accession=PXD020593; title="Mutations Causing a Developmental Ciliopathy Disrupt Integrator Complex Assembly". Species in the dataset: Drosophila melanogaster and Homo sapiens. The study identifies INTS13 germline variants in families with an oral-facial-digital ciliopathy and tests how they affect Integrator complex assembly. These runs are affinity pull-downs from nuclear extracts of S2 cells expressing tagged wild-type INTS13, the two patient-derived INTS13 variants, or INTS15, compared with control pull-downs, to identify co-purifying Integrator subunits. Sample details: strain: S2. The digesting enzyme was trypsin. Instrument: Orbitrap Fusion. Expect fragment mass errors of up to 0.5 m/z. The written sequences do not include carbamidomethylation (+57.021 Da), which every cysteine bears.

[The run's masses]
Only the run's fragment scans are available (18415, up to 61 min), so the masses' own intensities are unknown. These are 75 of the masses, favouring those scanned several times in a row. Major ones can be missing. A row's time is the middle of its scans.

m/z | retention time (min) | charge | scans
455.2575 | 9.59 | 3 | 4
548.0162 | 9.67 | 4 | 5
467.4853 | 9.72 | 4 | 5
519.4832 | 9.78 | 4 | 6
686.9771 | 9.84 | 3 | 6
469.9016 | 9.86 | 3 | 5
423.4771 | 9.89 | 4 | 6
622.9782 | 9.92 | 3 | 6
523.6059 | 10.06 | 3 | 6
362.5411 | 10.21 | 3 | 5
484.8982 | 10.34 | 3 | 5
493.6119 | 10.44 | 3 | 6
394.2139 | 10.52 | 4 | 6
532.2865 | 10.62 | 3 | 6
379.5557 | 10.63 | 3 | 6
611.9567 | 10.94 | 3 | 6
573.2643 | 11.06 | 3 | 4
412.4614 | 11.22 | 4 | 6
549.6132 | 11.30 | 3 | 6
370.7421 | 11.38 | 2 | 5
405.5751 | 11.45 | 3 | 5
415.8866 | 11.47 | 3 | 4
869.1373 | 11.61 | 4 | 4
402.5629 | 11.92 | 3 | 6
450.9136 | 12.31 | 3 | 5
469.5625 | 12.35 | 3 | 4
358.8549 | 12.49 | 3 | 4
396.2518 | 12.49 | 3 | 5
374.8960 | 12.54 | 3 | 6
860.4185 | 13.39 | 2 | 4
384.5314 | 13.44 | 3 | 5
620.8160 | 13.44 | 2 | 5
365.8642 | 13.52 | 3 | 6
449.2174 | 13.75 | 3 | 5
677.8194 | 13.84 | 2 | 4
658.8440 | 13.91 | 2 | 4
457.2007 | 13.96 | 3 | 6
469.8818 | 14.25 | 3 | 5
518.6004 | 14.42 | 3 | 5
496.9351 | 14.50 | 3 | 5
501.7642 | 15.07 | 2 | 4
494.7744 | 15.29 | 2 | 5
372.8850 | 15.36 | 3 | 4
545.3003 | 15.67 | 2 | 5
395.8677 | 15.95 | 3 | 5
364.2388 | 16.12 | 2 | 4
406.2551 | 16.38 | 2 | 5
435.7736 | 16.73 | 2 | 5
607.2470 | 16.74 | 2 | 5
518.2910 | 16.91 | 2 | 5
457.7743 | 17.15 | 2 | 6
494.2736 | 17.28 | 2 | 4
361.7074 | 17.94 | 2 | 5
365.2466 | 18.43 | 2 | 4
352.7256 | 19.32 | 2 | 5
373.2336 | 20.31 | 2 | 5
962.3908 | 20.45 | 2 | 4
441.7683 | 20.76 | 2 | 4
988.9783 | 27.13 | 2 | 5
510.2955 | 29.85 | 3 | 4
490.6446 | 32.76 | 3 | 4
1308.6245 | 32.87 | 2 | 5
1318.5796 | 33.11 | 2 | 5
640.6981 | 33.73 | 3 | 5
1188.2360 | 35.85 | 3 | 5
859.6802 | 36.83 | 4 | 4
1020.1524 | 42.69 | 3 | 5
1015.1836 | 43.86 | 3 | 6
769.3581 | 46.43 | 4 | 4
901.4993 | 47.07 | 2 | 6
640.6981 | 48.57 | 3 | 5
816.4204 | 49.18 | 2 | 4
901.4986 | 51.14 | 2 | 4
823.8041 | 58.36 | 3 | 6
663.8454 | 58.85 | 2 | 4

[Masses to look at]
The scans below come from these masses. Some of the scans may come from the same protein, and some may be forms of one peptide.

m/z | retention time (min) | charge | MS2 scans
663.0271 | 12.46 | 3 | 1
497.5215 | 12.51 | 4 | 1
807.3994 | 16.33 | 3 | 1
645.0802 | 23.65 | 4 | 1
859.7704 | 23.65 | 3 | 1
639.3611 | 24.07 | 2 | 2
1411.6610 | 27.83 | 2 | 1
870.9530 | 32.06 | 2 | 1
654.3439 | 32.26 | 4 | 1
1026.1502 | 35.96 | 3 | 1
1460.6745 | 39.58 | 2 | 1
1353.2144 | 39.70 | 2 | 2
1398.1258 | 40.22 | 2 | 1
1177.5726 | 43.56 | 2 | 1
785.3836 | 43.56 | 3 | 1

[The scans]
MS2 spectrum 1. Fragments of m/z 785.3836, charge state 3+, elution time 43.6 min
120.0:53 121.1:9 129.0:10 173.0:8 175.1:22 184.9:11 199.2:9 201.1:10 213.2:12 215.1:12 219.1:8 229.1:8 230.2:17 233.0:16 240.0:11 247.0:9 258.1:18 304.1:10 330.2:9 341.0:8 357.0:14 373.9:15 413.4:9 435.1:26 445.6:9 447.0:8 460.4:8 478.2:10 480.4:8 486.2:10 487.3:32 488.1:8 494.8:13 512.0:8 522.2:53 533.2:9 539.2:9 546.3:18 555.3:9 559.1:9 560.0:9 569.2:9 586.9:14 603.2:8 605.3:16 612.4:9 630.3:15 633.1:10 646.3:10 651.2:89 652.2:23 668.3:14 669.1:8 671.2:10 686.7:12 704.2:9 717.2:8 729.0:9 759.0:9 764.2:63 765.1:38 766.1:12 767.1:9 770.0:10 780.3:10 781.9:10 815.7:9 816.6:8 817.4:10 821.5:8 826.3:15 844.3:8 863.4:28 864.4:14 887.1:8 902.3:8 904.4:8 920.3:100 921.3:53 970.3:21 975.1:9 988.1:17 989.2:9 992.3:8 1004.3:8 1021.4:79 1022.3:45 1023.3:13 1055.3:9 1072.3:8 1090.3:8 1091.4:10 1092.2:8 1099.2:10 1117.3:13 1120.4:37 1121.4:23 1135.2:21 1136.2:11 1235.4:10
Identified fragments: 120.0 (immonium F), 175.1 (y1), 304.1 (y2), 357.0 (b4), 435.1 (y3), 522.2 (y4), 630.3 (b6), 651.2 (y5), 652.2 (y5 13C), 717.2 (b7), 764.2 (y6), 765.1 (y6 13C), 863.4 (y7), 864.4 (y7 13C), 887.1 (b9), 920.3 (y8), 921.3 (y8 13C), 970.3 (b10-H2O), 1004.3 (y9-NH3), 1021.4 (y9), 1022.3 (y9 13C), 1090.3 (b21 2+), 1120.4 (y10), 1121.4 (y10 13C)
Best match: GSPDCLSGLTFVVTGVLESMER, 99%

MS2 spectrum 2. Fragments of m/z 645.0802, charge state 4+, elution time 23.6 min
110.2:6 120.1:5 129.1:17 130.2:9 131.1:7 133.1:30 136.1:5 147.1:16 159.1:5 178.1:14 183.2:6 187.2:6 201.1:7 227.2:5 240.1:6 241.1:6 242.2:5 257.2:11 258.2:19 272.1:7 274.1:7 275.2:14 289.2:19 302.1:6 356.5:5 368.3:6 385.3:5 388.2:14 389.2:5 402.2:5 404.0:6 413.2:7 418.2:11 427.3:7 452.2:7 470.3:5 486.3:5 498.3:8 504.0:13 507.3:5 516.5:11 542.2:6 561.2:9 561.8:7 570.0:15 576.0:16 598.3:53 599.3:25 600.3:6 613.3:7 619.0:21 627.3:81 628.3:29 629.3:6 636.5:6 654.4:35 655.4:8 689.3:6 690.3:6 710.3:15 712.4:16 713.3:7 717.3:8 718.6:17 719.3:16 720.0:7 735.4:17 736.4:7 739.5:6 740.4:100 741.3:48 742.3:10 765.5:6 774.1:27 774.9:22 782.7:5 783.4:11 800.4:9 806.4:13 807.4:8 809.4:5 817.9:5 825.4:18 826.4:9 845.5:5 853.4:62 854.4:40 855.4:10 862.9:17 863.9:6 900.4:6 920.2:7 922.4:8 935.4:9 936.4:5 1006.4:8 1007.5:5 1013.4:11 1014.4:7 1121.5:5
Identified fragments: 147.1 (y1), 257.2 (y2-H2O), 258.2 (y2-NH3), 275.2 (y2), 385.3 (b3), 388.2 (y3), 389.2 (y3 13C), 498.3 (b4), 504.0 (y9 2+), 561.2 (y10 2+), 598.3 (y5), 619.0 (y11 2+), 627.3 (b5), 628.3 (b5 13C), 654.4 (y12 2+), 712.4 (a6), 719.3 (y13 2+), 735.4 (y6), 736.4 (y6 13C), 740.4 (b6), 741.3 (b6 13C), 774.1 (y14-H2O 2+), 806.4 (y7), 807.4 (y7 13C), 825.4 (a7), 853.4 (b7), 854.4 (b7 13C), 862.9 (y15 2+), 935.4 (y8), 936.4 (y8 13C), 1006.4 (y9), 1007.5 (y9 13C), 1013.4 (b8), 1014.4 (b8 13C), 1121.5 (y10)
Best match: LRDIEILCQEADDAEAHPIIQK, 99%

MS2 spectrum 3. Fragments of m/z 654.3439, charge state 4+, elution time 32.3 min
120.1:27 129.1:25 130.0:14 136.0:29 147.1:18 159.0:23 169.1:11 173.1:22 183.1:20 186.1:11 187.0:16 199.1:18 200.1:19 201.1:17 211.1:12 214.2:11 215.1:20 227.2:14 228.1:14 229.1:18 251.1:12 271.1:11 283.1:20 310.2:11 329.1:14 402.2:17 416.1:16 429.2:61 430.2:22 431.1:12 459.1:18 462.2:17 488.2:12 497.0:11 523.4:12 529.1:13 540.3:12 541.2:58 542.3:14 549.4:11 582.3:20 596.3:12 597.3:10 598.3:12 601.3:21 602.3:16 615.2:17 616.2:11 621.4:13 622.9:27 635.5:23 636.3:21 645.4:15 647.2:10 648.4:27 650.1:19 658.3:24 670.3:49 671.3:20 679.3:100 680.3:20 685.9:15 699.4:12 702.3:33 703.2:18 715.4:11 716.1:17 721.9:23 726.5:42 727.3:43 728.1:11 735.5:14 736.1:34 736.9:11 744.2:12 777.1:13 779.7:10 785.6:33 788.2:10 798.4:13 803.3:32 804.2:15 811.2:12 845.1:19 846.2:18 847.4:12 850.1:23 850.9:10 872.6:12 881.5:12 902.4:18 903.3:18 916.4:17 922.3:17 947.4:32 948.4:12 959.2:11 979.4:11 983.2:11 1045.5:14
Identified fragments: 136.0 (immonium Y), 147.1 (y1), 159.0 (immonium W), 416.1 (b3), 429.2 (y4), 430.2 (y4 13C), 529.1 (b4), 615.2 (y5), 670.3 (b11-H2O 2+), 679.3 (b11 2+), 702.3 (y6), 703.2 (y6 13C), 736.1 (b12 2+), 785.6 (b13 2+), 798.4 (b6), 803.3 (y7), 804.2 (y7 13C), 850.1 (b14 2+), 916.4 (y8), 1045.5 (y9)
Best match: DYHLLREDLDSLVELTSWPGKK, 99%

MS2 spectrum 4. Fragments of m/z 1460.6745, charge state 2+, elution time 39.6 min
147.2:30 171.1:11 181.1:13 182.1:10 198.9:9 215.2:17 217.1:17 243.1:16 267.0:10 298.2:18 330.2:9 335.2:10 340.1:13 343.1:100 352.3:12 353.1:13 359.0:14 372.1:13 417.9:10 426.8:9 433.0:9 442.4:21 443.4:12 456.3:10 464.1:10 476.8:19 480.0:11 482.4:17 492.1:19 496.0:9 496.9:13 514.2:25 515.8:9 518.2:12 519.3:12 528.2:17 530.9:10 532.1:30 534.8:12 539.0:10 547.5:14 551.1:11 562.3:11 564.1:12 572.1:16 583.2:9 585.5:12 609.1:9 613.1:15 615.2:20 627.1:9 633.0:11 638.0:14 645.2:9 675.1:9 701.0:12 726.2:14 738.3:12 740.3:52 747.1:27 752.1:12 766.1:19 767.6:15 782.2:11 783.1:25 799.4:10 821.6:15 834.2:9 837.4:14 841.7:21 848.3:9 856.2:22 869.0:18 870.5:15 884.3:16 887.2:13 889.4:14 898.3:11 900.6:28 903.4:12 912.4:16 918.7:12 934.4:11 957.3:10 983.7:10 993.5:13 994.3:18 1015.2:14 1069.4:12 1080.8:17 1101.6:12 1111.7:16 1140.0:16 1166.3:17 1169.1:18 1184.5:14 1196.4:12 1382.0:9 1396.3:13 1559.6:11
Identified fragments: 147.2 (y1), 215.2 (a2), 243.1 (b2), 343.1 (y3), 372.1 (b3), 442.4 (y4), 627.1 (b5-H2O), 645.2 (b5), 740.3 (y7), 870.5 (y8-NH3)
Best match: IEELCTGAAYCQFMDMLFPNSVPVK, 90%

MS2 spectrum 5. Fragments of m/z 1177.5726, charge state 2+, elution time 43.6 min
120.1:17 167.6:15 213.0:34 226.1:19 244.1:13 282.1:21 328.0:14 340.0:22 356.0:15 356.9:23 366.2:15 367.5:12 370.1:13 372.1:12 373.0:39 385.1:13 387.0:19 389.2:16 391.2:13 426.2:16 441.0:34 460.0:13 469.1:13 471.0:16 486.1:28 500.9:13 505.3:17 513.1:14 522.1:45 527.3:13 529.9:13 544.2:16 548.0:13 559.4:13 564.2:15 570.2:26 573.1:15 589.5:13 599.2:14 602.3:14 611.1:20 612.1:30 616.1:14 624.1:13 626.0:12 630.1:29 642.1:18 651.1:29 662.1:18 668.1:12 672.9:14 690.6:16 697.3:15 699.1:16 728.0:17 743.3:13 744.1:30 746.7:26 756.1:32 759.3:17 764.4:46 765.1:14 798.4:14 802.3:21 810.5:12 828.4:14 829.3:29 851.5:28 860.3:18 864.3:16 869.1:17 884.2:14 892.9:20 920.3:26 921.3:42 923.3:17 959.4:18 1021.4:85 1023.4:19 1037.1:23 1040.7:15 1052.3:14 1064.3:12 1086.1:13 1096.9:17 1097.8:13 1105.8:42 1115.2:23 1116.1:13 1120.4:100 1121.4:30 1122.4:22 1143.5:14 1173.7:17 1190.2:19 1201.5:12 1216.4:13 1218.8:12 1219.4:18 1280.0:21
Same neutral mass as scan 1, in a different charge state and at about the same time. Recurring here: that scan's b4, b6, y4, y5, y8, y9 and y10.
Identified fragments: 120.1 (immonium F), 356.9 (b4), 522.1 (y4), 612.1 (b6-H2O), 630.1 (b6), 651.1 (y5), 699.1 (b7-H2O), 756.1 (b8-H2O), 920.3 (y8), 1021.4 (y9), 1105.8 (y20 2+), 1120.4 (y10), 1121.4 (y10 13C), 1201.5 (y11-H2O), 1216.4 (b12-H2O), 1219.4 (y11)
Best match: GSPDCLSGLTFVVTGVLESMER, 90%

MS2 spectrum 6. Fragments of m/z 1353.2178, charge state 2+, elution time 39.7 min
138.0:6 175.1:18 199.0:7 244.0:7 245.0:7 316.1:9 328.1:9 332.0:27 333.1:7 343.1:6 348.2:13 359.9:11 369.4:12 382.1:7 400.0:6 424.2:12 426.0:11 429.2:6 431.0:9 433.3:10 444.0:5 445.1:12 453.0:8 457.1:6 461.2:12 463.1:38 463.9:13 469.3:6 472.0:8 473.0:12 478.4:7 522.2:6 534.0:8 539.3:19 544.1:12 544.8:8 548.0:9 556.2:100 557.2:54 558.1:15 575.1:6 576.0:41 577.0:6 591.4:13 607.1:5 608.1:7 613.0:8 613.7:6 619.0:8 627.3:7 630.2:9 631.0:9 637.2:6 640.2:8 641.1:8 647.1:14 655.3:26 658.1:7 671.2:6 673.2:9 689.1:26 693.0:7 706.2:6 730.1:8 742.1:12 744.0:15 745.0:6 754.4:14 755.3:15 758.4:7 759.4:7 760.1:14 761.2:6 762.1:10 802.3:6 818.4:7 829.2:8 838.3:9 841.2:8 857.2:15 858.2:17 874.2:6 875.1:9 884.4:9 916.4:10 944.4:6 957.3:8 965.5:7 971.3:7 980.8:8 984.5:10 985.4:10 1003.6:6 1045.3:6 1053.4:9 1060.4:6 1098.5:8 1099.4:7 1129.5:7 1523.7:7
Identified fragments: 175.1 (y1), 199.0 (b2-H2O), 332.0 (b3), 445.1 (b4-H2O), 463.1 (b4), 463.9 (b4 13C), 539.3 (y5-NH3), 556.2 (y5), 576.0 (b5), 577.0 (b5 13C), 655.3 (y6), 671.2 (b6-H2O), 689.1 (b6), 754.4 (y7), 762.1 (y14 2+), 818.4 (y15 2+), 874.2 (b8), 916.4 (y17 2+), 971.3 (b9), 984.5 (y9), 1053.4 (b10-NH3)
Best match: DTDMILANPVLPNDVLTEVVPGNIR, 99%

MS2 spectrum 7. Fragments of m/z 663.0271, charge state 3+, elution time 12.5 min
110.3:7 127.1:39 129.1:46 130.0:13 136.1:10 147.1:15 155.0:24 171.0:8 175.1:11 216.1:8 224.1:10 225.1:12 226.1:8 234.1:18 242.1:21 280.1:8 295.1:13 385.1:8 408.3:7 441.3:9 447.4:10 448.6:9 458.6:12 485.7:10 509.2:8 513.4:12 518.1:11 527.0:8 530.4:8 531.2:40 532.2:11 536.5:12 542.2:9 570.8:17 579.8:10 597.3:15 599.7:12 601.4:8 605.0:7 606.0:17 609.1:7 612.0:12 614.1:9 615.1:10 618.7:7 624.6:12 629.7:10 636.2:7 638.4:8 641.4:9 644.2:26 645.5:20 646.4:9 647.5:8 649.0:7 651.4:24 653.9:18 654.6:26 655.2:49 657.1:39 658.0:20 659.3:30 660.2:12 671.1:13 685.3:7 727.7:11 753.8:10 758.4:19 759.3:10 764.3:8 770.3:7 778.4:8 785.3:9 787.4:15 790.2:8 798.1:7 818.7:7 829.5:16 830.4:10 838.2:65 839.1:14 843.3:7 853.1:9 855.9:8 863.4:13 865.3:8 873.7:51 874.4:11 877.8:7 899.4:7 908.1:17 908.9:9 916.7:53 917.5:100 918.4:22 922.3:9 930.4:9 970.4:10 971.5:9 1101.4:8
Identified fragments: 127.1 (a2), 129.1 (y1-H2O), 147.1 (y1), 155.0 (b2), 216.1 (y2-H2O), 224.1 (b3-H2O), 234.1 (y2), 242.1 (b3), 295.1 (b4-H2O), 485.7 (b10 2+), 509.2 (y10 2+), 531.2 (y5), 532.2 (y5 13C), 536.5 (b11 2+), 570.8 (b12-H2O 2+), 579.8 (b12 2+), 601.4 (y12-H2O 2+), 641.4 (y6-H2O), 657.1 (precursor-H2O 3+), 659.3 (y6 or y13 2+), 758.4 (y7), 759.3 (y7 13C), 778.4 (y15-H2O 2+), 787.4 (y15 2+), 829.5 (y8), 830.4 (y8 13C), 838.2 (y16 2+), 873.7 (y17 2+), 899.4 (y9-NH3), 917.5 (y18 2+), 970.4 (b10)
Best match: GPSATTRPAMTSAVKPTVSK, 99%

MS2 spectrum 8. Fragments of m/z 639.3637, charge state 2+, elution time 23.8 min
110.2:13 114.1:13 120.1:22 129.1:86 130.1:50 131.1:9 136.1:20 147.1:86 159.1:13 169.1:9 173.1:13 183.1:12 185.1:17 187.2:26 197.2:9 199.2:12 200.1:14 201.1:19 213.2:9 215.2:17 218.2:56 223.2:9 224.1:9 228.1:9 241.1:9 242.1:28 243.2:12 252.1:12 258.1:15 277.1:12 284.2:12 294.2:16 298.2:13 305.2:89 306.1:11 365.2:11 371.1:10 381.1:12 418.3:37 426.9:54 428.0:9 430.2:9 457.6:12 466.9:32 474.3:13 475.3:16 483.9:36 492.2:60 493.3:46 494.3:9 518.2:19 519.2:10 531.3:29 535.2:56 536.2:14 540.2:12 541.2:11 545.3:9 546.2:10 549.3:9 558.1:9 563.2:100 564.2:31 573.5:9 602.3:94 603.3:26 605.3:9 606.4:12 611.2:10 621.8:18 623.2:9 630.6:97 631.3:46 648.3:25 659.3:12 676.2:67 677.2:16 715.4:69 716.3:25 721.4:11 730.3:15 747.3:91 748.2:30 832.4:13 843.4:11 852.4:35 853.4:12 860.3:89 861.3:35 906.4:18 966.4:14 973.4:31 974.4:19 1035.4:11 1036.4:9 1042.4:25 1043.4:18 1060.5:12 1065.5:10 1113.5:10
Identified fragments: 129.1 (y1-H2O), 147.1 (y1), 199.2 (b2), 218.2 (y2), 294.2 (b3-H2O), 305.2 (y3), 418.3 (y4), 426.9 (y8 2+), 483.9 (y9 2+), 531.3 (y5), 535.2 (a5), 546.2 (b5-NH3), 563.2 (b5), 564.2 (b5 13C), 602.3 (y6), 603.3 (y6 13C), 630.6 (precursor-H2O 2+), 631.3 (precursor-NH3 2+), 659.3 (b6-NH3), 676.2 (b6), 677.2 (b6 13C), 715.4 (y7), 716.3 (y7 13C), 730.3 (b7-NH3), 747.3 (b7), 748.2 (b7 13C), 843.4 (b8-NH3), 852.4 (y8), 853.4 (y8 13C), 860.3 (b8), 861.3 (b8 13C), 966.4 (y9), 973.4 (b9), 974.4 (b9 13C), 1060.5 (b10)
Best match: [-17.0265]-QSINHIALLSAK, 99%

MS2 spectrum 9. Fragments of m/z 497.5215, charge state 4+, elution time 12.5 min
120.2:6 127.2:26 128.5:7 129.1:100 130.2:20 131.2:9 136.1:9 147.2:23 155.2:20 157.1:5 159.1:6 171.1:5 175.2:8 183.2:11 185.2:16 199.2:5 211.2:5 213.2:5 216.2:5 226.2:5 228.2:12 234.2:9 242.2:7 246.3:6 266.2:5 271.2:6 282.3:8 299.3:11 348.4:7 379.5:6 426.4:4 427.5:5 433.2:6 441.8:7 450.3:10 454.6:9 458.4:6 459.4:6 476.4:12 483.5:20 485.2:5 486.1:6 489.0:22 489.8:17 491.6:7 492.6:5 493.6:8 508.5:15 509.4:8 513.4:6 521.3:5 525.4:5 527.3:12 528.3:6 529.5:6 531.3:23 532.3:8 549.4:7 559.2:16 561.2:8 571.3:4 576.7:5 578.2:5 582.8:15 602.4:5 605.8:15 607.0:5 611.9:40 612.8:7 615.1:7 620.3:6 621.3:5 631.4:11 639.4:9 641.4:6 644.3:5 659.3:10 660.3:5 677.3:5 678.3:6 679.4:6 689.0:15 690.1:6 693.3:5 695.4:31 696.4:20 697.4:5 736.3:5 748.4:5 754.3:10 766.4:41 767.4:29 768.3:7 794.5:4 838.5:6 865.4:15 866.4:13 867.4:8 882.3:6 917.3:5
Same neutral mass as scan 7, at another charge and at about the same time. Shared peaks include scan 7's b2, b3, y1, y2 and y5.
Identified fragments: 127.2 (a2), 129.1 (y1-H2O), 147.2 (y1), 155.2 (b2), 216.2 (y2-H2O), 234.2 (y2), 242.2 (b3), 527.3 (b11-H2O 2+), 531.3 (y5), 532.3 (y5 13C), 559.2 (y16 3+), 611.9 (y18 3+), 659.3 (y6), 660.3 (y6 13C)
Best match: GPSATTRPAMTSAVKPTVSK, 99%

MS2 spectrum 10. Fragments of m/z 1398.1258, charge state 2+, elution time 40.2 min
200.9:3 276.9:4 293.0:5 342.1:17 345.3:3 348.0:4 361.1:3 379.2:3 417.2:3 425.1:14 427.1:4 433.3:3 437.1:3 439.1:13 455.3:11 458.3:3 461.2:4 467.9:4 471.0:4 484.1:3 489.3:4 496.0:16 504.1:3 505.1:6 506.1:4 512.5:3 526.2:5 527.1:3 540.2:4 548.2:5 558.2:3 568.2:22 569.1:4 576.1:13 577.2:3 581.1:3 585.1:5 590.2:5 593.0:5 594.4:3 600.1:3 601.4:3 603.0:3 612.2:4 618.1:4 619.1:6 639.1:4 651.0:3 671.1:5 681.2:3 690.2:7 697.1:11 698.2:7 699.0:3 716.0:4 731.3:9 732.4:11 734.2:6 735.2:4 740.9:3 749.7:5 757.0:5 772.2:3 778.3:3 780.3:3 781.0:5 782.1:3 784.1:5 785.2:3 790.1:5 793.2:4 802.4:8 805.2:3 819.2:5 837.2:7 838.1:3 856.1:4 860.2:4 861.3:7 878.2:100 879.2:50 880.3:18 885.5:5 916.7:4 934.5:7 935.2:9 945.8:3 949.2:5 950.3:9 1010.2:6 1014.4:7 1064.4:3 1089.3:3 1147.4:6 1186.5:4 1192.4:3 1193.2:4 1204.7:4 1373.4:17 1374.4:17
Identified fragments: 293.0 (y2-H2O), 342.1 (b3), 427.1 (a4), 437.1 (b4-H2O), 455.3 (b4), 568.2 (b5), 569.1 (b5 13C), 731.3 (b6), 781.0 (y6), 802.4 (b7), 860.2 (y7-H2O), 878.2 (y7), 879.2 (y7 13C), 885.5 (b8-H2O), 949.2 (y8), 1014.4 (b9-H2O), 1064.4 (y9), 1147.4 (b10), 1186.5 (b11-H2O), 1373.4 (y12), 1374.4 (y12 13C)
Best match: ILDILYATEDGFAPPDDAPPEDEEY, 99%

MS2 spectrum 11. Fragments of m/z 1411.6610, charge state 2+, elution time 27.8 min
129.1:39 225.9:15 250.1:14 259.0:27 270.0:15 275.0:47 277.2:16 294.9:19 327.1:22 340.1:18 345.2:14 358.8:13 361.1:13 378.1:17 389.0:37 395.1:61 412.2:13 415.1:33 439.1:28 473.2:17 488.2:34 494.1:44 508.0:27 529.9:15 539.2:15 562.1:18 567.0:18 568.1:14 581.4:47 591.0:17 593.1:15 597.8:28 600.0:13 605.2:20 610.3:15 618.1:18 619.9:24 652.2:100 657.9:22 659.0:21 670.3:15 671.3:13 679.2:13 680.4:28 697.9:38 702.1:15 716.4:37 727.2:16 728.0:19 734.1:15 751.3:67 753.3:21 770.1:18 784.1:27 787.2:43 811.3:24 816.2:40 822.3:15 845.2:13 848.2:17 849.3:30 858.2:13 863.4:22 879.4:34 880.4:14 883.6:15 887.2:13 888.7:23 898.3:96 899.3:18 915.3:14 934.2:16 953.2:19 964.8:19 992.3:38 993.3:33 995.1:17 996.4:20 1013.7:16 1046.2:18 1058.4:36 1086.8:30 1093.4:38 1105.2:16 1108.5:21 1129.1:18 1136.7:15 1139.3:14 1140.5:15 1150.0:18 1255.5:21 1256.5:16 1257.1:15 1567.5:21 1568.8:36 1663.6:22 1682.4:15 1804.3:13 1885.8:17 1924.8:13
Identified fragments: 275.0 (b2-NH3), 378.1 (y3-NH3), 395.1 (y3), 439.1 (b3), 494.1 (y4), 652.2 (y6), 679.2 (b5-H2O), 751.3 (y7), 858.2 (b14 2+), 879.4 (y8), 898.3 (b7), 899.3 (b7 13C), 992.3 (y9), 1255.5 (b10), 1256.5 (b10 13C), 1567.5 (y14), 1924.8 (y17)
Best match: YKFEESNPFISEDEDIQVASVGYR, 99%

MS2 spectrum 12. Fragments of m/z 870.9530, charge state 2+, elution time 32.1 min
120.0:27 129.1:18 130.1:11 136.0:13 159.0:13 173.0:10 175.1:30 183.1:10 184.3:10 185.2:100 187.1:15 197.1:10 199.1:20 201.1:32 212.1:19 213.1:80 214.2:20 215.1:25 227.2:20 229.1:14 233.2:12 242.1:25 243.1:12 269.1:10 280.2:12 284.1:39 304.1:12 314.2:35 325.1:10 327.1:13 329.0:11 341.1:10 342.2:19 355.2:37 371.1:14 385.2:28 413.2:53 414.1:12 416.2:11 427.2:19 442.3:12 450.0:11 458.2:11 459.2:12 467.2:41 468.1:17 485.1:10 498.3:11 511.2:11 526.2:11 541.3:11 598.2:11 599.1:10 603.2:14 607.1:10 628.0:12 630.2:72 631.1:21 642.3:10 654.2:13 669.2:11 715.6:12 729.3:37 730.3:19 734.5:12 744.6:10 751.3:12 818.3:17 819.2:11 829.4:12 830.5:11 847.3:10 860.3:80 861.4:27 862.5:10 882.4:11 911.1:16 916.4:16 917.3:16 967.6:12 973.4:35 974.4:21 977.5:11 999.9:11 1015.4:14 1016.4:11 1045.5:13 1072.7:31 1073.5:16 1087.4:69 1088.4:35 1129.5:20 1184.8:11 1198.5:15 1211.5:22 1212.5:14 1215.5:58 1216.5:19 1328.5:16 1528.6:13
Identified fragments: 136.0 (immonium Y), 175.1 (y1), 185.2 (a2), 213.1 (b2), 284.1 (b3), 304.1 (y2), 385.2 (a4), 413.2 (b4), 414.1 (b4 13C), 467.2 (y3), 468.1 (y3 13C), 498.3 (a5), 526.2 (b5), 630.2 (y4), 631.1 (y4 13C), 729.3 (y5), 730.3 (y5 13C), 751.3 (b7-NH3), 860.3 (y6), 861.4 (y6 13C), 973.4 (y7), 974.4 (y7 13C), 1087.4 (y8), 1088.4 (y8 13C), 1198.5 (y9-NH3), 1215.5 (y9), 1216.5 (y9 13C), 1328.5 (y10), 1528.6 (y12)
Best match: VIAELQNLMVYYER, 99%

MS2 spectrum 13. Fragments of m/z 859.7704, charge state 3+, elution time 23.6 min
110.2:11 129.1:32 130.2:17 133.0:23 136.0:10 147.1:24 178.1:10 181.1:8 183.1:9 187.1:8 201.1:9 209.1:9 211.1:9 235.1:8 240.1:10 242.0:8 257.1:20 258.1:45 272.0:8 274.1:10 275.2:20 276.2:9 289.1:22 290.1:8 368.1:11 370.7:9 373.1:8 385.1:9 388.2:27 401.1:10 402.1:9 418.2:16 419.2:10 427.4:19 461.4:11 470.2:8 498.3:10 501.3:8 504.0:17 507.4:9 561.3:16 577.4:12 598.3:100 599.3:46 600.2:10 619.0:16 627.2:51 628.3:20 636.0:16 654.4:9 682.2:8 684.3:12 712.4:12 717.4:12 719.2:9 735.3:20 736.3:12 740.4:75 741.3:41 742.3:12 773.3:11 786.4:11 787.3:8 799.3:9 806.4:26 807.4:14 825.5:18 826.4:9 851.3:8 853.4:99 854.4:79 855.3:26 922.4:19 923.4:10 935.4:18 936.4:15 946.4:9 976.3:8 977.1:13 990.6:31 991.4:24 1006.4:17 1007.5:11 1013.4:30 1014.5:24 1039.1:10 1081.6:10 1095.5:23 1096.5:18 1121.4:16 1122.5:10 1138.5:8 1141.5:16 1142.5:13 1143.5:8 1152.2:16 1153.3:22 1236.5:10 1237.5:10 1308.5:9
The same neutral mass as scan 2, in a different charge state and at about the same time. Recurring here: scan 2's y5, y6, y7, y8, y9, y10, y11 2+ and y12 2+.
Identified fragments: 147.1 (y1), 242.0 (a2), 257.1 (y2-H2O), 258.1 (y2-NH3), 275.2 (y2), 368.1 (b3-NH3 or y6 2+), 370.7 (b6 2+), 385.1 (b3), 388.2 (y3), 427.4 (b7 2+), 470.2 (a4), 498.3 (b4), 501.3 (y4), 507.4 (b8 2+), 598.3 (y5), 599.3 (y5 13C), 619.0 (y11 2+), 627.2 (b5), 628.3 (b5 13C), 636.0 (b10 2+), 654.4 (y12 2+), 712.4 (a6), 717.4 (y6-H2O), 735.3 (y6), 736.3 (y6 13C), 740.4 (b6), 741.3 (b6 13C), 786.4 (b13 2+), 806.4 (y7), 807.4 (y7 13C), 825.5 (a7), 853.4 (b7), 922.4 (b16 2+), 935.4 (y8), 976.3 (y17 2+), 990.6 (b17 2+), 1006.4 (y9), 1007.5 (y9 13C), 1013.4 (b8), 1014.5 (b8 13C), 1039.1 (b18 2+), 1095.5 (b19 2+), 1121.4 (y10), 1122.5 (y10 13C), 1141.5 (b9), 1142.5 (b9 13C), 1152.2 (b20 2+), 1236.5 (y11)
Best match: LRDIEILCQEADDAEAHPIIQK, 99%

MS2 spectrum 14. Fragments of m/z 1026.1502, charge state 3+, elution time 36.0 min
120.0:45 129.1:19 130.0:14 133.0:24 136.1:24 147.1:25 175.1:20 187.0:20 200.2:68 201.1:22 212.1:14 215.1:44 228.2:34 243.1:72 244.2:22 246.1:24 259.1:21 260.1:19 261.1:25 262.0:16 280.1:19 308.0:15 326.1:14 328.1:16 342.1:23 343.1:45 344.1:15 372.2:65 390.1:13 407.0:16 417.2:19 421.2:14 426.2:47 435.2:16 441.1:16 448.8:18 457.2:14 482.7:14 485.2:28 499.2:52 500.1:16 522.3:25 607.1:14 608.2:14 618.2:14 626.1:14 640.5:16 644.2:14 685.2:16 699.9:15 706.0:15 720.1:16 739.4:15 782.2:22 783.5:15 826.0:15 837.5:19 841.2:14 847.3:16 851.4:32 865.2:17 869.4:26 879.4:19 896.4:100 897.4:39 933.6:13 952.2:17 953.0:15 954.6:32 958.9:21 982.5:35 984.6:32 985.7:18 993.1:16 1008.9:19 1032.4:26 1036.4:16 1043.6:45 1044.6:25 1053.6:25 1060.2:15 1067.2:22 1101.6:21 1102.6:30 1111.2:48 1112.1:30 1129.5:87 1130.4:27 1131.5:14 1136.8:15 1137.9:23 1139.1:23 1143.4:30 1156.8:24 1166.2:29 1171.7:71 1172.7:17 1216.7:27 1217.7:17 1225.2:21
Relative to scan 4, this peptide measures about 156.09 Da heavier. The peaks in common include that scan's b2 and b3. Shifted by that mass: that scan's y3 to 499.2 (y4 here), y7 to 896.4 (y8 here).
Identified fragments: 120.0 (immonium F), 136.1 (immonium Y), 175.1 (y1), 215.1 (a2), 243.1 (b2), 343.1 (y6 2+), 372.2 (b3), 448.8 (y8 2+), 485.2 (b4), 499.2 (y4), 500.1 (y4 13C), 896.4 (y8), 897.4 (y8 13C), 1043.6 (y9), 1044.6 (y9 13C), 1156.8 (y10), 1166.2 (y20 2+), 1216.7 (y21 2+)
Best match: IEELCTGAAYCQFMDMLFPNSVPVKR, 99%

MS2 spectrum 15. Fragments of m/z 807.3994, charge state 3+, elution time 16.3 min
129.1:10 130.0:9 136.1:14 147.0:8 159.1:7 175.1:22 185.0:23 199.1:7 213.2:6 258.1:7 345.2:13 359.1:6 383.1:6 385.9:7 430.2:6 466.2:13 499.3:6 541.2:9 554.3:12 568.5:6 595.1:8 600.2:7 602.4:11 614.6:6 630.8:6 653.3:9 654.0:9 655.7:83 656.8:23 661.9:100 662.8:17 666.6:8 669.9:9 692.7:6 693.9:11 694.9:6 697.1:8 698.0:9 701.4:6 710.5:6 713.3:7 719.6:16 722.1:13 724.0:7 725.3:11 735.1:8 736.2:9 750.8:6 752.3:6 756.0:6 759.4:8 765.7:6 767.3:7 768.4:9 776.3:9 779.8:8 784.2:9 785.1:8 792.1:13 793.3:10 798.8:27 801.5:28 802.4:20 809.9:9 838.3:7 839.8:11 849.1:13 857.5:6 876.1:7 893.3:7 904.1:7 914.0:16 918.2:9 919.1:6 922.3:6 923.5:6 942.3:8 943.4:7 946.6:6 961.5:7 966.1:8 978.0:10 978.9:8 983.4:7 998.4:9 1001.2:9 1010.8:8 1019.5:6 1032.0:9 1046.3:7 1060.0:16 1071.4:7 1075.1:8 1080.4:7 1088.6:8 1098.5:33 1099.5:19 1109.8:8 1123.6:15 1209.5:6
Identified fragments: 136.1 (immonium Y), 175.1 (y1), 185.0 (a2), 213.2 (b2), 466.2 (y3), 554.3 (y8 2+), 595.1 (y4), 602.4 (y9-H2O 2+), 655.7 (y15 3+), 661.9 (y10 2+), 719.6 (y11 2+), 725.3 (b6), 784.2 (y12 2+), 792.1 (b13 2+), 801.5 (precursor-H2O 3+), 838.3 (y6), 849.1 (b14 2+), 978.0 (b16 2+), 983.4 (b8), 1098.5 (b9), 1099.5 (b9 13C), 1123.6 (b18 2+)
Best match: LVQDIREEDTNRLNEEYQR, 99%

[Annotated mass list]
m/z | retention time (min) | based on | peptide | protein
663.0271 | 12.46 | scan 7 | GPSATTRPAMTSAVKPTVSK | Eb1-RA
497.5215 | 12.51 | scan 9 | GPSATTRPAMTSAVKPTVSK | Eb1-RA
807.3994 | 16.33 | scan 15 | LVQDIREEDTNRLNEEYQR | Xpd-RA
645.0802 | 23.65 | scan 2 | LRDIEILCQEADDAEAHPIIQK | Eb1-RA
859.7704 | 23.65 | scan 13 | LRDIEILCQEADDAEAHPIIQK | Eb1-RA
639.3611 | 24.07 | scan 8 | [-17.0265]-QSINHIALLSAK | Gnf1
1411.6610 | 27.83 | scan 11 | YKFEESNPFISEDEDIQVASVGYR | eIF3d1
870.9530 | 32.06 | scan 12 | VIAELQNLMVYYER | Xpd-RA
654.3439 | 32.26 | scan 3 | DYHLLREDLDSLVELTSWPGKK | Gnf1
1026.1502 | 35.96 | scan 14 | IEELCTGAAYCQFMDMLFPNSVPVKR | Eb1-RA
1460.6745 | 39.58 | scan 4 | IEELCTGAAYCQFMDMLFPNSVPVK | Eb1-RA
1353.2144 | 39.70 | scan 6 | DTDMILANPVLPNDVLTEVVPGNIR | Xpd-RA
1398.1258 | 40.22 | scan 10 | ILDILYATEDGFAPPDDAPPEDEEY | Eb1-RA
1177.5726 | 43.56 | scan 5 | GSPDCLSGLTFVVTGVLESMER | Gnf1
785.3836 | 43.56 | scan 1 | GSPDCLSGLTFVVTGVLESMER | Gnf1

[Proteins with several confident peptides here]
- Scans 1, 3, 5 and 8: 3 peptides of Replication factor C subunit 1 (Gnf1, P35600). These scans cover residues 232-253, 648-659 and 854-875 of its 986 residues.
- Scans 2, 4, 7, 9, 10, 13 and 14: 5 peptides of MIP15933p (Eb1-RA, D3DMK3). These scans cover residues 62-87, 187-206 and 272-318 of its 318 residues.
- Scans 6, 12 and 15: 3 peptides of General transcription and DNA repair factor IIH helicase subunit XPD (Xpd-RA, D3DMG9). These scans cover residues 95-108, 281-299 and 312-336 of its 781 residues.